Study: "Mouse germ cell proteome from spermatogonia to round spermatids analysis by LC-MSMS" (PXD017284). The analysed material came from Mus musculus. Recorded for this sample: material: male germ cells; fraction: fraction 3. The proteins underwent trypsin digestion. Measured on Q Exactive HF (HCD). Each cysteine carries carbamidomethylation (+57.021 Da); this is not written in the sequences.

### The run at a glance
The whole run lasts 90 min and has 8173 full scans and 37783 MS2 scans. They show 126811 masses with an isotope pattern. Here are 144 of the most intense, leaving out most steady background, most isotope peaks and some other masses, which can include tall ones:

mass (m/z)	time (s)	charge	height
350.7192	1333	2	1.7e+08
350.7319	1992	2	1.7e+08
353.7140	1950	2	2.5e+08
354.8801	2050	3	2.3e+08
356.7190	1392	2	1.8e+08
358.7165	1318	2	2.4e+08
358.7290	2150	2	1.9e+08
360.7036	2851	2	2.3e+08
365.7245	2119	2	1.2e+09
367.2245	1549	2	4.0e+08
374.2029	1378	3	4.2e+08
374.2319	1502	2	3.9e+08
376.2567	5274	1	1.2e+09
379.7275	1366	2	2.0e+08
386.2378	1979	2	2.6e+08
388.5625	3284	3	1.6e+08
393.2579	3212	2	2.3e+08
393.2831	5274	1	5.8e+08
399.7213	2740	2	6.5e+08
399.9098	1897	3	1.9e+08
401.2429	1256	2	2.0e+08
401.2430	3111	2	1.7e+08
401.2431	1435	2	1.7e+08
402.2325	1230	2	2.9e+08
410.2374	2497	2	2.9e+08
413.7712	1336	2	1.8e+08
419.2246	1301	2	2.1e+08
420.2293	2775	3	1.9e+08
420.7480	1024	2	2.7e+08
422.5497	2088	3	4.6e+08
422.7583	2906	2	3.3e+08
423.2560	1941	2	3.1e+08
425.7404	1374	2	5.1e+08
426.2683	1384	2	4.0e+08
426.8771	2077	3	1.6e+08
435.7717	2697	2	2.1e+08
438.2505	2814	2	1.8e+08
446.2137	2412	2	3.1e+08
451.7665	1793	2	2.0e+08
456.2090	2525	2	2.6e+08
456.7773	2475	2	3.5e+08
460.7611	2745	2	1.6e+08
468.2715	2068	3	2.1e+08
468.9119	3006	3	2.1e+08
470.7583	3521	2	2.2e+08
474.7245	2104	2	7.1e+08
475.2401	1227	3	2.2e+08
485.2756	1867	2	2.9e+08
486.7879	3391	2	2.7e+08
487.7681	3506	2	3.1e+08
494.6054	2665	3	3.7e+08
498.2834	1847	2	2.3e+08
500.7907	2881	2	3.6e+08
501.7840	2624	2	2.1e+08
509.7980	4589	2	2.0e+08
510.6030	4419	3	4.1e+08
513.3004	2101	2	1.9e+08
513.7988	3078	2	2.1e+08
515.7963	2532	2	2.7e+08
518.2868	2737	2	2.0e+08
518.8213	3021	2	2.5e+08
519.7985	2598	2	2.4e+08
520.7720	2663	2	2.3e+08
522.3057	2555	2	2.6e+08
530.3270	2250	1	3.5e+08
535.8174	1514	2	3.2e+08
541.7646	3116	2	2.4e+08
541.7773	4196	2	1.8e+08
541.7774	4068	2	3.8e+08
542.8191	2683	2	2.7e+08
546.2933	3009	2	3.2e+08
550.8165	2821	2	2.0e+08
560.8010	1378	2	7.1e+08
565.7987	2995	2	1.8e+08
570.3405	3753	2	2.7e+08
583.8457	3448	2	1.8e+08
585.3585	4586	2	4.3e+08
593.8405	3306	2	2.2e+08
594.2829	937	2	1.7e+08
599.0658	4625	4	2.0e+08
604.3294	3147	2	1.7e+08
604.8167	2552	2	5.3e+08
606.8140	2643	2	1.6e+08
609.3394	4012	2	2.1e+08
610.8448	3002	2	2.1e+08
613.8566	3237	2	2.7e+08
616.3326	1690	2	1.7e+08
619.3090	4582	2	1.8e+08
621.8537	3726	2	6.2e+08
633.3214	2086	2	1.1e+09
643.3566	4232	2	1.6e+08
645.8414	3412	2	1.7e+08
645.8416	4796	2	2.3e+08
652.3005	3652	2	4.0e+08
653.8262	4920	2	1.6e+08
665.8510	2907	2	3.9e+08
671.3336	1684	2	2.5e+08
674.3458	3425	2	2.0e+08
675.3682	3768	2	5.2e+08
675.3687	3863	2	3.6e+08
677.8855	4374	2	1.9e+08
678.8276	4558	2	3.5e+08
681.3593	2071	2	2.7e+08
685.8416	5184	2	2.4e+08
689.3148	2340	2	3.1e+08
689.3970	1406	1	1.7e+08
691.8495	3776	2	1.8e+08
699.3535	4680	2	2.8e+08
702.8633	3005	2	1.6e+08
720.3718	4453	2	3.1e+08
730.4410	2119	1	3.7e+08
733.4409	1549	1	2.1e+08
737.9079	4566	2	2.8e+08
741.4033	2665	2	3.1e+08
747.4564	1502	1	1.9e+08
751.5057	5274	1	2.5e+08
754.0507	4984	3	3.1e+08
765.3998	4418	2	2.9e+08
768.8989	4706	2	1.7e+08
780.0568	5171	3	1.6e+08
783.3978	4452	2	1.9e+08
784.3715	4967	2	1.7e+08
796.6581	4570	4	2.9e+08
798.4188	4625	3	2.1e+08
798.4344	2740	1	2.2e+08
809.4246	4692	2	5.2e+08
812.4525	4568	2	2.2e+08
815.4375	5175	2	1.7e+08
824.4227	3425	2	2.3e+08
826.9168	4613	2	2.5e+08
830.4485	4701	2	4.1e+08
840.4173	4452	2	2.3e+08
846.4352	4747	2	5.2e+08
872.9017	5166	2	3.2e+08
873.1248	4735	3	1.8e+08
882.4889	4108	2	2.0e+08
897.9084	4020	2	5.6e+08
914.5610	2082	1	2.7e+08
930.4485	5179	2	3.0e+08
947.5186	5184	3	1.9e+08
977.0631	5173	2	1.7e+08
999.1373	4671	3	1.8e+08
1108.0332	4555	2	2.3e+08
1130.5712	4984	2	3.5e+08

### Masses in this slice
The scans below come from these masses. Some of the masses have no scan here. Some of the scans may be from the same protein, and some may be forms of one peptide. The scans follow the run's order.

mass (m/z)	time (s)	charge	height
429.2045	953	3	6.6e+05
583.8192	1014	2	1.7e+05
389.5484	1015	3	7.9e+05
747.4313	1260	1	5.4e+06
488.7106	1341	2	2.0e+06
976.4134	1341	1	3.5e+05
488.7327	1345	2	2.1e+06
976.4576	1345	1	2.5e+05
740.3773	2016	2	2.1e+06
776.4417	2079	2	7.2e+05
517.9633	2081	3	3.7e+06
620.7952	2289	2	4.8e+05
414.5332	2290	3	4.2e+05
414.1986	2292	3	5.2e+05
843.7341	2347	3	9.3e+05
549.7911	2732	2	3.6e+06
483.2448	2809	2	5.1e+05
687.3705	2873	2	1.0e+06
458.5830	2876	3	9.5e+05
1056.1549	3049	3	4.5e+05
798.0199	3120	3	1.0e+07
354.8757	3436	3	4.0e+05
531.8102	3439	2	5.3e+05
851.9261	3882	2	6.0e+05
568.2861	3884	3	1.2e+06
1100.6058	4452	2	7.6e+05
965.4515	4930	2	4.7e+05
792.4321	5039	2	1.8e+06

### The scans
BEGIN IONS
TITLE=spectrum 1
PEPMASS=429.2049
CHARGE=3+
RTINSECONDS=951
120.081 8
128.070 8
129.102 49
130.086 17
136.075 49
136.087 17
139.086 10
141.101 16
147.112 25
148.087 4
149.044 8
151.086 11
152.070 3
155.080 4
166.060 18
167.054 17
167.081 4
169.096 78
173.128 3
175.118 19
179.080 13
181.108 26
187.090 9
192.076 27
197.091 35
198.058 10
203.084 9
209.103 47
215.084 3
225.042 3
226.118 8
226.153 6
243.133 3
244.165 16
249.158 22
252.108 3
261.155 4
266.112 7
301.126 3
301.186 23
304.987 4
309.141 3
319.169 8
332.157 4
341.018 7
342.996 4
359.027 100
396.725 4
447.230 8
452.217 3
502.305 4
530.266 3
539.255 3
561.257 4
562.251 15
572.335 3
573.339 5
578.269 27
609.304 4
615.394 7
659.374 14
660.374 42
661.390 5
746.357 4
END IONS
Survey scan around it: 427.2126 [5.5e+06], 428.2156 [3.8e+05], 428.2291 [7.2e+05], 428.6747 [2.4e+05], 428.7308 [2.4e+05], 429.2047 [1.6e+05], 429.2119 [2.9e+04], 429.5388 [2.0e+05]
Peak annotations: 147.112 = y1+, 261.155 = y2+, 609.304 = y5+, 746.357 = y6+, 539.255 = y9++, 209.103 = b2+, 129.102 = y1-H2O+, 130.086 = y1-NH3+, 181.108 = a2+, 120.081 = imm. F, 136.075 = imm. Y
Best candidate: AHPAYHNFSNK
Estimated probability: 99%
Protein: Conserved oligomeric Golgi complex subunit 2 (Cog2, Q921L5)

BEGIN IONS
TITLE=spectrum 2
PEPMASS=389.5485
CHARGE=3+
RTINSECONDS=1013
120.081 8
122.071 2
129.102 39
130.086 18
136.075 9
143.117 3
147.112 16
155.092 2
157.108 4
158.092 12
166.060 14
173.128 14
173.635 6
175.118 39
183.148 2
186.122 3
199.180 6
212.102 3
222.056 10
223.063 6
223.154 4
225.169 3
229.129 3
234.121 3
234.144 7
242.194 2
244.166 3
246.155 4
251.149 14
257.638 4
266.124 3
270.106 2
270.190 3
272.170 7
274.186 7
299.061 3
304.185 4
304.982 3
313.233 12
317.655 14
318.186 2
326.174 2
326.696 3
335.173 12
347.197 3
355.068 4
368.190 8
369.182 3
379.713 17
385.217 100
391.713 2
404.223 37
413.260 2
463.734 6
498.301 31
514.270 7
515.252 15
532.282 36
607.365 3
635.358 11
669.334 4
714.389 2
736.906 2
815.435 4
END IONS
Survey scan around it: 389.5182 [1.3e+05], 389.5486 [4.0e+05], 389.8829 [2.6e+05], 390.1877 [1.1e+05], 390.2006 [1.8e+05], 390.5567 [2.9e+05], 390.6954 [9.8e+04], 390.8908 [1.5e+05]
Peak annotations: 175.118 = y1+, 246.155 = y2+, 404.223 = y4+, 532.282 = y5+, 669.334 = y6+, 335.173 = y6++, 391.713 = y7++, 270.190 = b2+, 385.217 = b3+, 498.301 = b4+, 635.358 = b5+, 318.186 = b5++, 157.108 = y1-H2O+, 158.092 = y1-NH3+, 229.129 = y2-NH3+, 514.270 = y5-H2O+, 515.252 = y5-NH3+, 257.638 = y5-H2O++, 368.190 = b3-NH3+, 242.194 = a2+, 607.365 = a5+, 223.154 = int. IH-CO, 251.149 = int. IH, 266.124 = int. HQ
Best candidate: RLDIHQGTAR
Estimated probability: 99%
Protein: EF-hand domain-containing protein D1 (Efhd1, Q9D4J1)

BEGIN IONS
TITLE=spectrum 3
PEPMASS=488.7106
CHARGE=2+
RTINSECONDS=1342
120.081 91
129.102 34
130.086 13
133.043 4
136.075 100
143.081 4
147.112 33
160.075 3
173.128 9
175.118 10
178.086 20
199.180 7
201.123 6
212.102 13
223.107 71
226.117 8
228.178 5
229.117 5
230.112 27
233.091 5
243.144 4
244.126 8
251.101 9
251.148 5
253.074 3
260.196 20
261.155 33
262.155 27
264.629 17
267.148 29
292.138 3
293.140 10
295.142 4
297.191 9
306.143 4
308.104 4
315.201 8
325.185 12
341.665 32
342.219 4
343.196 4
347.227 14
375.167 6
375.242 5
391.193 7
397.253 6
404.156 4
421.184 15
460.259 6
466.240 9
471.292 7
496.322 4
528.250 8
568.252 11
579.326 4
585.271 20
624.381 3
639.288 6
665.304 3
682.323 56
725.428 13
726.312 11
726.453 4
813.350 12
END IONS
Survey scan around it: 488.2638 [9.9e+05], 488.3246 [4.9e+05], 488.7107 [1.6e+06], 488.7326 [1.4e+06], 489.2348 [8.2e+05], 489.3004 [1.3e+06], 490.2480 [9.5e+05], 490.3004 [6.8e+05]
Peak annotations: 147.112 = y1+, 261.155 = y2+, 421.184 = y3+, 568.252 = y4+, 639.288 = y5+, 813.350 = y7+, 251.101 = b2+, 129.102 = y1-H2O+, 130.086 = y1-NH3+, 243.144 = y2-H2O+, 244.126 = y2-NH3+, 404.156 = y3-NH3+, 233.091 = b2-H2O+, 223.107 = a2+, 306.143 = int. SAF, 308.104 = int. FC, 120.081 = imm. F, 133.043 = imm. C(cam), 136.075 = imm. Y
Best candidate: YSSAFCNK
Estimated probability: 99%
Protein: Dolichyl-diphosphooligosaccharide--protein glycosyltransferase subunit TUSC3 (Tusc3, Q8BTV1)
Probable second peptide in the scan: FFPGHESR, 2+, precursor 488.73. Ions: 175.118 = y1+, 295.142 = b2+, 391.193 = y3+, 528.250 = y4+, 585.271 = y5+, 682.323 = y6+

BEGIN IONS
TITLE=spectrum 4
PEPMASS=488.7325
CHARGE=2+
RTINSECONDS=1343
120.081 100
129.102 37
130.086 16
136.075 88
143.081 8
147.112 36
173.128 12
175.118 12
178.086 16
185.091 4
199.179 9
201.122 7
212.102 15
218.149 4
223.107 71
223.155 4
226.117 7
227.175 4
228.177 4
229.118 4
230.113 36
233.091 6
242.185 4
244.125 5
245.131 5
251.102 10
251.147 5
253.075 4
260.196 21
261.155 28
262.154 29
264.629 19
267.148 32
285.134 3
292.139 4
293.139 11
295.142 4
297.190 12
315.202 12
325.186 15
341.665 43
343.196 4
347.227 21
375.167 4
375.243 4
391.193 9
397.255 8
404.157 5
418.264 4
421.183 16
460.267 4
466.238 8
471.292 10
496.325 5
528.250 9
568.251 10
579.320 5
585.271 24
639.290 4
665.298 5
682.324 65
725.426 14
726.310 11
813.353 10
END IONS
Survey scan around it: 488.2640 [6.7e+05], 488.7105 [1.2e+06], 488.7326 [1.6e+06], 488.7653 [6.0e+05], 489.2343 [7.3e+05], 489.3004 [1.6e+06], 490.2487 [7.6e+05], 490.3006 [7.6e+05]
Peak annotations: 175.118 = y1+, 391.193 = y3+, 528.250 = y4+, 264.629 = y4++, 585.271 = y5+, 293.139 = y5++, 682.324 = y6+, 341.665 = y6++, 295.142 = b2+, 568.251 = y5-NH3+, 665.298 = y6-NH3+, 267.148 = a2+, 292.139 = int. PGH, 421.183 = int. PGHE, 120.081 = imm. F
Best candidate: FFPGHESR
Estimated probability: 99%
Protein: U3 small nucleolar RNA-associated protein 4 homolog (Utp4, Q8R2N2)

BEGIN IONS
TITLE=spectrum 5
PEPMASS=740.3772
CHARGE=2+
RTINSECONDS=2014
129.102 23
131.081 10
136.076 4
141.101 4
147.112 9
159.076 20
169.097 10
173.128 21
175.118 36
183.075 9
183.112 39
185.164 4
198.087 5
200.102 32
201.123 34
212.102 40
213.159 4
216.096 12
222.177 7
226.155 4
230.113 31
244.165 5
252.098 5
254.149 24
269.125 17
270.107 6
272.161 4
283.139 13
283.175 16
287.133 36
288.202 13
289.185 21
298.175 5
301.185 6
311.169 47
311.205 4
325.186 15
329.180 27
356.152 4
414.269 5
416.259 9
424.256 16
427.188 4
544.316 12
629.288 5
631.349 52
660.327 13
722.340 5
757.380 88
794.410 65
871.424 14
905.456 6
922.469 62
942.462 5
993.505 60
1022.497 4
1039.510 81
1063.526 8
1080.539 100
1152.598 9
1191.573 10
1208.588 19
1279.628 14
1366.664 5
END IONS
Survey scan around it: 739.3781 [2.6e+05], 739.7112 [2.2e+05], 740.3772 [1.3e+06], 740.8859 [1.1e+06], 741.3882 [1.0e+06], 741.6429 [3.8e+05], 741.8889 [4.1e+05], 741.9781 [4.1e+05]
Peak annotations: 175.118 = y1+, 288.202 = y2+, 416.259 = y3+, 544.316 = y4+, 631.349 = y5+, 794.410 = y6+, 922.469 = y7+, 993.505 = y8+, 1080.539 = y9+, 1208.588 = y10+, 1279.628 = y11+, 1366.664 = y12+, 201.123 = b2+, 272.161 = b3+, 1191.573 = y10-NH3+, 183.112 = b2-H2O+, 254.149 = b3-H2O+, 173.128 = a2+, 244.165 = a3+, 131.081 = int. SA-CO, 159.076 = int. SA, 198.087 = int. QS-H2O, 200.102 = int. AQ, 216.096 = int. QS, 269.125 = int. SAQ-H2O, 287.133 = int. SAQ, 136.076 = imm. Y
Best candidate: LSAQSAQYSQQLR
Estimated probability: 99%
Protein: F-BAR and double SH3 domains protein 1 (Fchsd1, Q6PFY1)
Probable second peptide in the scan: GATVLPANPPGSAGSGK, 2+, precursor 740.89. Ions: 147.112 = y1+, 230.113 = b3+, 329.180 = b4+, 660.327 = y8+, 757.380 = y9+, 871.424 = y10+, 942.462 = y11+, 1039.510 = y12+, 1152.598 = y13+

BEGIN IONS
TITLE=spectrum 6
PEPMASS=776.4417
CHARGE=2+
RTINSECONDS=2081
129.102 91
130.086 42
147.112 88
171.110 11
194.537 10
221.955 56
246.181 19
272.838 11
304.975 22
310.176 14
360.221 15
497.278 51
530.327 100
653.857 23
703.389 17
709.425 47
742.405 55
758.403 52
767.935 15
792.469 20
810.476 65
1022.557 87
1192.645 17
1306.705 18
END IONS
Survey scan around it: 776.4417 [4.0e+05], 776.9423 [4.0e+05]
Peak annotations: 147.112 = y1+, 246.181 = y2+, 360.221 = y3+, 530.327 = y5+, 742.405 = y7+, 497.278 = b4+, 709.425 = b6+, 810.476 = b7+, 1022.557 = b9+, 1192.645 = b11+, 1306.705 = b12+, 653.857 = b12++, 703.389 = b13++, 129.102 = y1-H2O+, 130.086 = y1-NH3+, 792.469 = b7-H2O+, 767.935 = parent-NH3++, 171.110 = int. GL
Best candidate: RKPDIVTPN[Deamidated]GLNVK
Estimated probability: 99%
Protein: Glycogen [starch] synthase, muscle (Gys1, Q9Z1E4)

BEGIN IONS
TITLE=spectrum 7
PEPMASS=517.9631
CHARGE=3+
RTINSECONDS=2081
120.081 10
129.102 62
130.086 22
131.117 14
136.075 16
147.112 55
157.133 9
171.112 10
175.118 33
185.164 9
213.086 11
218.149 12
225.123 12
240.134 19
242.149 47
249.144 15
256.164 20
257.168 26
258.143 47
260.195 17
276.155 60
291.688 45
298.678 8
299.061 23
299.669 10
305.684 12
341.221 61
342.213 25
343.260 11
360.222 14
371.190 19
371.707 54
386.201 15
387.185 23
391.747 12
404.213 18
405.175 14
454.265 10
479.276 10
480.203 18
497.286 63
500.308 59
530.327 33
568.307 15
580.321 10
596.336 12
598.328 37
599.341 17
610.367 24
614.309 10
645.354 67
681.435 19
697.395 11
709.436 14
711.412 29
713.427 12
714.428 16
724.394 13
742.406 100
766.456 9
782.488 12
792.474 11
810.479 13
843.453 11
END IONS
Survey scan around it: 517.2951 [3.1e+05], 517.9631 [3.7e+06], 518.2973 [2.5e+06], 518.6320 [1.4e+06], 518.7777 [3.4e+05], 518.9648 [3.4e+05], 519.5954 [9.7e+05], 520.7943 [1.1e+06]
Same neutral mass as scan 6, at another charge and at about the same time. Recurring here: that scan's b4+, b6+, b7+, y1+, y3+, y5+ and y7+.
Peak annotations: 147.112 = y1+, 360.222 = y3+, 530.327 = y5+, 645.354 = y6+, 742.406 = y7+, 371.707 = y7++, 843.453 = y8+, 497.286 = b4+, 249.144 = b4++, 610.367 = b5+, 305.684 = b5++, 709.436 = b6+, 810.479 = b7+, 454.265 = b8++, 129.102 = y1-H2O+, 130.086 = y1-NH3+, 342.213 = y3-H2O+, 792.474 = b7-H2O+, 681.435 = a6+, 782.488 = a7+
Best candidate: RKPDIVTPN[Deamidated]GLNVK
Estimated probability: 99%
Protein: Glycogen [starch] synthase, muscle (Gys1, Q9Z1E4)

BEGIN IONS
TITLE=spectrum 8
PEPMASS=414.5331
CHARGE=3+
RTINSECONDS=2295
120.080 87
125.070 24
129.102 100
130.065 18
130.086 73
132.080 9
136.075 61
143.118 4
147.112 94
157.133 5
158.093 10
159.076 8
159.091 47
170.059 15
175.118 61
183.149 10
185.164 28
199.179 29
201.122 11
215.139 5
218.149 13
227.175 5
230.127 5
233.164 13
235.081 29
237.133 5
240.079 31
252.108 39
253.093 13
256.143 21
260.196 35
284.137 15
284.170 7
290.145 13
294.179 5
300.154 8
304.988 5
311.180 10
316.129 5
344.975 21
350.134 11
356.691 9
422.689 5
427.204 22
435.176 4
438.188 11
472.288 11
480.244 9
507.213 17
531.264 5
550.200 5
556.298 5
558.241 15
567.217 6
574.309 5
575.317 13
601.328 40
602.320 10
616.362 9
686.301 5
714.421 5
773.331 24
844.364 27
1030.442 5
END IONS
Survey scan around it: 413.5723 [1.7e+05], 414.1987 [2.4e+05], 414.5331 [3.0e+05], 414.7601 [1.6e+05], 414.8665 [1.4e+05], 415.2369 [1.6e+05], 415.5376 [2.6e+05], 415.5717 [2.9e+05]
Peak annotations: 175.118 = y1+, 290.145 = y2+, 427.204 = y3+, 558.241 = y4+, 686.301 = y5+, 773.331 = y6+, 844.364 = y7+, 422.689 = y7++, 1030.442 = y8+, 158.093 = y1-NH3+, 507.213 = y8-NH3++, 183.149 = a2+, 159.091 = imm. W
Best candidate: IPWASQMHDR at M+1
Estimated probability: 99%
Protein: Protein hinderin (Kiaa1328, Q6NZK5)

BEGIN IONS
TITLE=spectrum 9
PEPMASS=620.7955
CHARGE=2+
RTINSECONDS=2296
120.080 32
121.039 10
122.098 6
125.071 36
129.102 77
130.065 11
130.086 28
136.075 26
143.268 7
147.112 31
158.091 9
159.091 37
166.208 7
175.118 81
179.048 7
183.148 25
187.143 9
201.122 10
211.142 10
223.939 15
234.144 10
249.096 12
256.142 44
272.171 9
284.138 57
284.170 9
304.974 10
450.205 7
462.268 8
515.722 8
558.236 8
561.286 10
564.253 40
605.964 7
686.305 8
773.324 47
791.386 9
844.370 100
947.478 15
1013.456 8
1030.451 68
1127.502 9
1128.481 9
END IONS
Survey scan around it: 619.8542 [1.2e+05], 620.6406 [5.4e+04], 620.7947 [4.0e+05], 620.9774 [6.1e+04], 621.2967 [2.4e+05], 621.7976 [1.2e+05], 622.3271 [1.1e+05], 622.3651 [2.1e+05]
Peak annotations: 175.118 = y1+, 558.236 = y4+, 686.305 = y5+, 773.324 = y6+, 844.370 = y7+, 1030.451 = y8+, 515.722 = y8++, 1127.502 = y9+, 564.253 = y9++, 211.142 = b2+, 158.091 = y1-NH3+, 183.148 = a2+, 256.142 = int. PW-CO, 284.138 = int. PW, 159.091 = imm. W
Best candidate: IPWASQMHDR
Estimated probability: 99%
Protein: Protein hinderin (Kiaa1328, Q6NZK5)

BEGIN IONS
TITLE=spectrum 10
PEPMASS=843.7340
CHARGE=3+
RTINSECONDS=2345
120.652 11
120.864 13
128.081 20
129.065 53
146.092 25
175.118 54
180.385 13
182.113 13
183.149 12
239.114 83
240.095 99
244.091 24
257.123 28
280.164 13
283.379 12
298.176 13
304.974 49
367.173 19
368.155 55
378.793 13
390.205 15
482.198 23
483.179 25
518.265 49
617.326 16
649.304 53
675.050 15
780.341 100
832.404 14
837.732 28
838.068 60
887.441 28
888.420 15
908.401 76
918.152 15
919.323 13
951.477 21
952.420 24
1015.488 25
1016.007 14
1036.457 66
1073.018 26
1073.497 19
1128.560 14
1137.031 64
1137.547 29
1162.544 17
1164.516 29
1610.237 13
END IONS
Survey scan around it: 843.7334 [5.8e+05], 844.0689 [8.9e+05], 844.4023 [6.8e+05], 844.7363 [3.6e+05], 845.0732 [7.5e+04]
Peak annotations: 175.118 = y1+, 390.205 = y3+, 518.265 = y4+, 649.304 = y5+, 780.341 = y6+, 908.401 = y7+, 1036.457 = y8+, 1164.516 = y9+, 887.441 = y15++, 951.477 = y16++, 1015.488 = y17++, 1073.018 = y18++, 1137.031 = y19++, 257.123 = b2+, 239.114 = b2-H2O+, 240.095 = b2-NH3+, 367.173 = b3-H2O+, 368.155 = b3-NH3+, 482.198 = b4-H2O+, 483.179 = b4-NH3+, 952.420 = b8-NH3+, 1162.544 = b10-NH3+, 837.732 = parent-H2O+++, 838.068 = parent-NH3+++, 244.091 = int. QD, 280.164 = int. PLS-H2O, 298.176 = int. PLS
Best candidate: QQQDQQGRPLSVQQQMMQQSR
Estimated probability: 99%
Protein: Trinucleotide repeat-containing gene 6A protein (Tnrc6a, Q3UHK8)

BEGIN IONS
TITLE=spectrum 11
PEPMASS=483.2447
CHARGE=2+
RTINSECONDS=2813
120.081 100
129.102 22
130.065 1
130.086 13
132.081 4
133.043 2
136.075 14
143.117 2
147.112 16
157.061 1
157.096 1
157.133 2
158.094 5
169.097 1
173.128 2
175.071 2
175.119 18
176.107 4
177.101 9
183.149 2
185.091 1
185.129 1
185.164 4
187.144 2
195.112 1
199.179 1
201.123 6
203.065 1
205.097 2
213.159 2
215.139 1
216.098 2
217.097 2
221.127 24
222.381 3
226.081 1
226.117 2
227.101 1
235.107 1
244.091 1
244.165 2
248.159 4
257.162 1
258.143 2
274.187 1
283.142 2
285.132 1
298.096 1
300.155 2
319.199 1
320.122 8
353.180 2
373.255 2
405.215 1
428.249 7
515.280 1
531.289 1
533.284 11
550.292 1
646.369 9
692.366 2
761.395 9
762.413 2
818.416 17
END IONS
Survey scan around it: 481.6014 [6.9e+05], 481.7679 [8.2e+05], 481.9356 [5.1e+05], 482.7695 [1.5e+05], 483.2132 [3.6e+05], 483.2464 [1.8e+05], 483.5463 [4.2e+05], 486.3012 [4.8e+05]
Peak annotations: 175.119 = y1+, 274.187 = y2+, 373.255 = y3+, 533.284 = y4+, 646.369 = y5+, 761.395 = y6+, 818.416 = y7+, 205.097 = b2+, 320.122 = b3+, 158.094 = y1-NH3+, 257.162 = y2-NH3+, 177.101 = a2+, 120.081 = imm. F, 133.043 = imm. C(cam)
Best candidate: FGN[Deamidated]ICVVR
Estimated probability: 99%
Protein: Splicing factor 3B subunit 3 (Sf3b3, Q921M3)

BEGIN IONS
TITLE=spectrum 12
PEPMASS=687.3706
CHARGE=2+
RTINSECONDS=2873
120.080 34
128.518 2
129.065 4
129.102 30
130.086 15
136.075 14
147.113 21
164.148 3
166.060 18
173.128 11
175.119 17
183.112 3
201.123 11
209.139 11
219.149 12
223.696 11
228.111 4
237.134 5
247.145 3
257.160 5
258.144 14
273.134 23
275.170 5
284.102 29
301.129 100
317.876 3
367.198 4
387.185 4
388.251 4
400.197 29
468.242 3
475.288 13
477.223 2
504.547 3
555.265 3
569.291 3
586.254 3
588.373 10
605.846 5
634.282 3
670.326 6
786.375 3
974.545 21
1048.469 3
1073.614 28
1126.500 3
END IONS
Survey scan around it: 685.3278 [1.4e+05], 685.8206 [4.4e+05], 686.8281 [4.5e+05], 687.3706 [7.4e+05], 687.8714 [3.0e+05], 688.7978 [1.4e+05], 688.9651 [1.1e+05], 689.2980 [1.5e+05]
Peak annotations: 147.113 = y1+, 275.170 = y2+, 388.251 = y3+, 475.288 = y4+, 588.373 = y5+, 974.545 = y9+, 1073.614 = y10+, 605.846 = y11++, 301.129 = b2+, 400.197 = b3+, 586.254 = b5+, 786.375 = b7+, 129.102 = y1-H2O+, 130.086 = y1-NH3+, 257.160 = y2-H2O+, 258.144 = y2-NH3+, 273.134 = a2+, 173.128 = int. TV-CO, 183.112 = int. TV-H2O, 201.123 = int. TV, 209.139 = int. HV-CO, 237.134 = int. HV, 387.185 = int. VGET, 136.075 = imm. Y
Best candidate: YHVGETVLSLQK
Estimated probability: 99%
Protein: Splicing factor 3B subunit 3 (Sf3b3, Q921M3)

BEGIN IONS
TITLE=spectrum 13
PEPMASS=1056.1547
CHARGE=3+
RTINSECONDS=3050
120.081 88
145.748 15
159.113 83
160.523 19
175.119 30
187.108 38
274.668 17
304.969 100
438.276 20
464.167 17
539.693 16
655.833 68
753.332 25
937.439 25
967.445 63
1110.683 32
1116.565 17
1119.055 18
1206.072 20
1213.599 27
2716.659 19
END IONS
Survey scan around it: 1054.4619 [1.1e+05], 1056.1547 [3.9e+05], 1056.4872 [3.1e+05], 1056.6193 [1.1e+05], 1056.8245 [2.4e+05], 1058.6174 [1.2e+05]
Peak annotations: 438.276 = y4+, 1116.565 = y12+, 1213.599 = y13+, 655.833 = y14++, 1119.055 = y23++, 1206.072 = y25++, 187.108 = b2+, 159.113 = a2+, 120.081 = imm. F
Best candidate: SVFSN[Deamidated]GYSSPGMRPDVSSPPSSSSTATGPPPK
Estimated probability: 60%
Protein: Glucocorticoid receptor (Nr3c1, P06537), if the peptide is right

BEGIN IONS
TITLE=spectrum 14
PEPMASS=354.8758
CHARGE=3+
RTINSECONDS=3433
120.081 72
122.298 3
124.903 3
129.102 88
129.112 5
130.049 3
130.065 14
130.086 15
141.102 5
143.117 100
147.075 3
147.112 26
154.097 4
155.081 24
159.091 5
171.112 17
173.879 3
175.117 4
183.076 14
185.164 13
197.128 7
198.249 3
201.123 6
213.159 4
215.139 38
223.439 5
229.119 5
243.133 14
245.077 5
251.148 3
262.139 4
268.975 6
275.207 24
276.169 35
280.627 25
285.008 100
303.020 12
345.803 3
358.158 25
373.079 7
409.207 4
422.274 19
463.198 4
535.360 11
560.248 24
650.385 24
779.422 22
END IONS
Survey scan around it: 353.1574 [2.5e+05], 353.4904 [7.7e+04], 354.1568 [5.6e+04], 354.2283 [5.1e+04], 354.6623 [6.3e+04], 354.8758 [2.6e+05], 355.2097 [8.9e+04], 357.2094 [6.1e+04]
Peak annotations: 147.112 = y1+, 275.207 = y2+, 422.274 = y3+, 535.360 = y4+, 650.385 = y5+, 779.422 = y6+, 171.112 = b2+, 129.102 = y1-H2O+, 130.086 = y1-NH3+, 143.117 = a2+, 358.158 = int. LED, 120.081 = imm. F
Best candidate: AVLEDIFKK
Estimated probability: 99%
Protein: Peptidyl-prolyl cis-trans isomerase FKBP7 (Fkbp7, O54998)

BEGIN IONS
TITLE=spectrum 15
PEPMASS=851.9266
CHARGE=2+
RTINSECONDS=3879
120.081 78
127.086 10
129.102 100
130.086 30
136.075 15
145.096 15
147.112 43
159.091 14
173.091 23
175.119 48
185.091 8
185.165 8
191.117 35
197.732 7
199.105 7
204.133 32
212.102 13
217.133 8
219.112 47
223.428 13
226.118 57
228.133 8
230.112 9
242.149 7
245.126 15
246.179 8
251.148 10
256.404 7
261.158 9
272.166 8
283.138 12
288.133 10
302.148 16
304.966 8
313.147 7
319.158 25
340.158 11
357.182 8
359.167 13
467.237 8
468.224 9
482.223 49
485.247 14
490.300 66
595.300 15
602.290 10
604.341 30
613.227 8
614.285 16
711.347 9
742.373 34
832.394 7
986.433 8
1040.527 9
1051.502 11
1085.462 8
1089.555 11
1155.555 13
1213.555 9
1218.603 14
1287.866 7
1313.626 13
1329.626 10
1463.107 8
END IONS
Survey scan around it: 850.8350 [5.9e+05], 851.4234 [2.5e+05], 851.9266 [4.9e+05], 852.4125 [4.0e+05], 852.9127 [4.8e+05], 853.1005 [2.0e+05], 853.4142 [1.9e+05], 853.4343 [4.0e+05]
Peak annotations: 147.112 = y1+, 246.179 = y2+, 490.300 = y4+, 604.341 = y5+, 1089.555 = y9+, 1218.603 = y10+, 357.182 = b4+, 485.247 = b5+, 614.285 = b6+, 986.433 = b9+, 1213.555 = b11+, 129.102 = y1-H2O+, 130.086 = y1-NH3+, 1329.626 = y11-NH3+, 340.158 = b4-NH3+, 467.237 = b5-H2O+, 468.224 = b5-NH3+, 359.167 = int. NPF, 120.081 = imm. F, 159.091 = imm. W
Best candidate: GGNKQEDAWINPFVK
Estimated probability: 99%
Protein: Trinucleotide repeat-containing gene 6A protein (Tnrc6a, Q3UHK8)
Probable second peptide in the scan: FATASADGQIFIYDGK, 2+, precursor 852.41. Ions: 204.133 = y2+, 219.112 = b2+, 319.158 = y3+, 482.223 = y4+, 742.373 = y6+, 1155.555 = y10+, 1313.626 = y12+

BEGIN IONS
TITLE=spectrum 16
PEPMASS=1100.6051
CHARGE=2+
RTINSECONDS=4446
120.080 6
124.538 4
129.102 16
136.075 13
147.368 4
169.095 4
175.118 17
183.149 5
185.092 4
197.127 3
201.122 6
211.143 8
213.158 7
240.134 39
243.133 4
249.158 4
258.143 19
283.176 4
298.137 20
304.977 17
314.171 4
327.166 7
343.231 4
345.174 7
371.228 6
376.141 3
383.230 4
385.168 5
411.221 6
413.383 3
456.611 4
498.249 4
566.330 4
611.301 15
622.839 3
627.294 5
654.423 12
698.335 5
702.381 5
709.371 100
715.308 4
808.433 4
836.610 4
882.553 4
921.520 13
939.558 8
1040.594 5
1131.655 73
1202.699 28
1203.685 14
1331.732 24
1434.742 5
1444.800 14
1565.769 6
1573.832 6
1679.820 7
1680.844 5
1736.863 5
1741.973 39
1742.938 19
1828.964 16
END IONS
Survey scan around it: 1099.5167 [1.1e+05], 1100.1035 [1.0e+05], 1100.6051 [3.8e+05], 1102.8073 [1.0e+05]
Peak annotations: 175.118 = y1+, 709.371 = y6+, 808.433 = y7+, 921.520 = y8+, 1131.655 = y10+, 566.330 = y10++, 1202.699 = y11+, 1331.732 = y12+, 1444.800 = y13+, 1573.832 = y14+, 1741.973 = y16+, 1828.964 = y17+, 258.143 = b3+, 371.228 = b4+, 240.134 = b3-H2O+, 343.231 = a4+, 169.095 = int. PA, 183.149 = int. PI-CO, 185.092 = int. SP, 197.127 = int. VP, 201.122 = int. TV, 211.143 = int. PI, 213.158 = int. VI, 243.133 = int. EL, 298.137 = int. PAE, 314.171 = int. AEL, 385.168 = int. SPAE, 411.221 = int. PAEL, 611.301 = int. PAELEA
Best candidate: GTVISPAELEAPILVPHTAQR at M+1
Estimated probability: 99%
Protein: Vacuolar protein sorting-associated protein 52 homolog (Vps52, Q8C754)

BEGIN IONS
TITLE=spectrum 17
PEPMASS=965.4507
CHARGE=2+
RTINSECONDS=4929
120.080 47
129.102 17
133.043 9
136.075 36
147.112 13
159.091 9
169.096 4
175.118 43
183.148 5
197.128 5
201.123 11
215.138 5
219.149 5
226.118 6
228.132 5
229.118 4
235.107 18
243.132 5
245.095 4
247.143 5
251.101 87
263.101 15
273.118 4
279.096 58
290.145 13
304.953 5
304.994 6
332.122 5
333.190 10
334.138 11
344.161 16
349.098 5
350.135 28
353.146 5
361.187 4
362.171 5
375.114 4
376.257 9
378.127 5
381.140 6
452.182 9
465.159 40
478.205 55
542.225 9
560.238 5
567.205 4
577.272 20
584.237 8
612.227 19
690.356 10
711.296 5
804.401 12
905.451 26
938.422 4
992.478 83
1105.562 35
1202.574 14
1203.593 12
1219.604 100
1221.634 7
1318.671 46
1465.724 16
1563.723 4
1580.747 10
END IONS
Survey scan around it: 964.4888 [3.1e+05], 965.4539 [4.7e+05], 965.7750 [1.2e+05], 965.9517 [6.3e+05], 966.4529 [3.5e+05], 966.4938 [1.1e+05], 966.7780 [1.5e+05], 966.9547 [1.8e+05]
Peak annotations: 175.118 = y1+, 290.145 = y2+, 478.205 = y4+, 577.272 = y5+, 690.356 = y6+, 804.401 = y7+, 905.451 = y8+, 992.478 = y9+, 1105.562 = y10+, 1219.604 = y11+, 1318.671 = y12+, 279.096 = b2+, 350.135 = b3+, 465.159 = b4+, 612.227 = b5+, 711.296 = b6+, 938.422 = b8+, 273.118 = y2-NH3+, 1202.574 = y11-NH3+, 332.122 = b3-H2O+, 251.101 = a2+, 201.123 = int. LS, 219.149 = int. FV-CO, 228.132 = int. NL, 235.107 = int. YA, 247.143 = int. FV, 263.101 = int. DF, 334.138 = int. ADF, 361.187 = int. FVN, 362.171 = int. DFV, 120.080 = imm. F, 136.075 = imm. Y
Best candidate: DYADFVNLSTNLVGMDR
Estimated probability: 99%
Protein: Conserved oligomeric Golgi complex subunit 2 (Cog2, Q921L5)

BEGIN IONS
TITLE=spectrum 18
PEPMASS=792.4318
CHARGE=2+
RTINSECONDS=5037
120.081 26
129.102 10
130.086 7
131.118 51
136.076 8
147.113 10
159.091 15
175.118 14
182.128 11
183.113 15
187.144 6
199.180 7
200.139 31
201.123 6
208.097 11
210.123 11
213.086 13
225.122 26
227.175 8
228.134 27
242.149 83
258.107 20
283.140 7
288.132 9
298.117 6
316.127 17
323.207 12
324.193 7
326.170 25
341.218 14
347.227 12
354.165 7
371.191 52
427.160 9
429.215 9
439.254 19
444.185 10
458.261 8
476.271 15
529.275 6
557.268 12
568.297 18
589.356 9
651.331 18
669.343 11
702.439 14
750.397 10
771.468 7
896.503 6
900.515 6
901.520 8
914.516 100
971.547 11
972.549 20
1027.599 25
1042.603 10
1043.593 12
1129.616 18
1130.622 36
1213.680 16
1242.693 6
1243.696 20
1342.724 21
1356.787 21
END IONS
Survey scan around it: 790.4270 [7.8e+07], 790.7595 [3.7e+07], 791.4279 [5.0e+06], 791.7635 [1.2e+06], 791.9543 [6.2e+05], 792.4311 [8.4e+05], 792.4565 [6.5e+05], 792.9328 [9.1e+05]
Peak annotations: 147.113 = y1+, 347.227 = y3+, 476.271 = y4+, 589.356 = y5+, 702.439 = y6+, 914.516 = y8+, 1027.599 = y9+, 1213.680 = y10+, 1342.724 = y11+, 242.149 = b2+, 371.191 = b3+, 557.268 = b4+, 129.102 = y1-H2O+, 130.086 = y1-NH3+, 458.261 = y4-H2O+, 896.503 = y8-H2O+, 225.122 = b2-NH3+, 354.165 = b3-NH3+, 529.275 = a4+, 183.113 = int. TV-H2O, 199.180 = int. LL-CO, 201.123 = int. TV, 213.086 = int. PD, 227.175 = int. LL, 258.107 = int. QE, 288.132 = int. EW-CO, 298.117 = int. EW-H2O, 316.127 = int. EW, 326.170 = int. LPD, 429.215 = int. EWL, 439.254 = int. LPDL, 444.185 = int. QEW, 568.297 = int. PDLLE, 669.343 = int. PDLLET, 159.091 = imm. W
Best candidate: LQEWLPDLLETVK
Estimated probability: 99%
Protein: Conserved oligomeric Golgi complex subunit 2 (Cog2, Q921L5)
Probable second peptide in the scan: QVLLSAAEAAEVILR, 2+, precursor 791.96. Ions: 175.118 = y1+, 228.134 = b2+, 341.218 = b3+, 771.468 = y7+, 900.515 = y8+, 971.547 = y9+, 1129.616 = y11+

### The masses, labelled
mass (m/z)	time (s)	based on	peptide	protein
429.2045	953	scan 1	AHPAYHNFSNK	Cog2
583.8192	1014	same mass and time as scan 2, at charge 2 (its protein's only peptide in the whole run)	RLDIHQGTAR	Efhd1 (rests on one peptide)
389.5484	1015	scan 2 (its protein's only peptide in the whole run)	RLDIHQGTAR	Efhd1 (rests on one peptide)
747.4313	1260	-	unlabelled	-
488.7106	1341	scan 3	YSSAFCNK	Tusc3
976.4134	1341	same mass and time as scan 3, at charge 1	YSSAFCNK	Tusc3
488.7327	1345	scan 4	FFPGHESR	Utp4
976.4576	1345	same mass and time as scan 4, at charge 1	FFPGHESR	Utp4
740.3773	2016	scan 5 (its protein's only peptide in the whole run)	LSAQSAQYSQQLR	Fchsd1 (rests on one peptide)
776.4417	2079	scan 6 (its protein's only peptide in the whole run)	RKPDIVTPN[Deamidated]GLNVK	Gys1 (rests on one peptide)
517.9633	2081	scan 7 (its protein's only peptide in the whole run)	RKPDIVTPN[Deamidated]GLNVK	Gys1 (rests on one peptide)
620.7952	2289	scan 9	IPWASQMHDR	Kiaa1328
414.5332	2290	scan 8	IPWASQMHDR at M+1	Kiaa1328
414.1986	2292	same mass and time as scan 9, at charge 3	IPWASQMHDR	Kiaa1328
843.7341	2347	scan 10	QQQDQQGRPLSVQQQMMQQSR	Tnrc6a
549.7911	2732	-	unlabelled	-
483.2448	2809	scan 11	FGN[Deamidated]ICVVR	Sf3b3
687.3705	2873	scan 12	YHVGETVLSLQK	Sf3b3
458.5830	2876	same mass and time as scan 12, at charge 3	YHVGETVLSLQK	Sf3b3
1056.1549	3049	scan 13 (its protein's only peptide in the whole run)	SVFSN[Deamidated]GYSSPGMRPDVSSPPSSSSTATGPPPK (uncertain)	Nr3c1, if the peptide is right (rests on one peptide)
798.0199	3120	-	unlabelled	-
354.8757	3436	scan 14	AVLEDIFKK	Fkbp7
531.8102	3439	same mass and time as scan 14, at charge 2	AVLEDIFKK	Fkbp7
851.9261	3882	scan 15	GGNKQEDAWINPFVK	Tnrc6a
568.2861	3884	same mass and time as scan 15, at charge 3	GGNKQEDAWINPFVK	Tnrc6a
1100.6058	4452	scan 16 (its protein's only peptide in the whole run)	GTVISPAELEAPILVPHTAQR at M+1	Vps52 (rests on one peptide)
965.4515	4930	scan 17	DYADFVNLSTNLVGMDR	Cog2
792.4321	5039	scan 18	LQEWLPDLLETVK	Cog2

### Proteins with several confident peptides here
- Scans 1, 17 and 18: 3 peptides of Conserved oligomeric Golgi complex subunit 2 (Cog2, Q921L5). These scans cover residues 67-83, 369-379 and 515-527 of its 731 residues.
- Scans 10 and 15: 2 peptides of Trinucleotide repeat-containing gene 6A protein (Tnrc6a, Q3UHK8). These scans cover residues 1177-1191 and 1374-1394 of its 1896 residues.
- Scans 11 and 12: 2 peptides of Splicing factor 3B subunit 3 (Sf3b3, Q921M3). These scans cover residues 1050-1057 and 1095-1106 of its 1217 residues.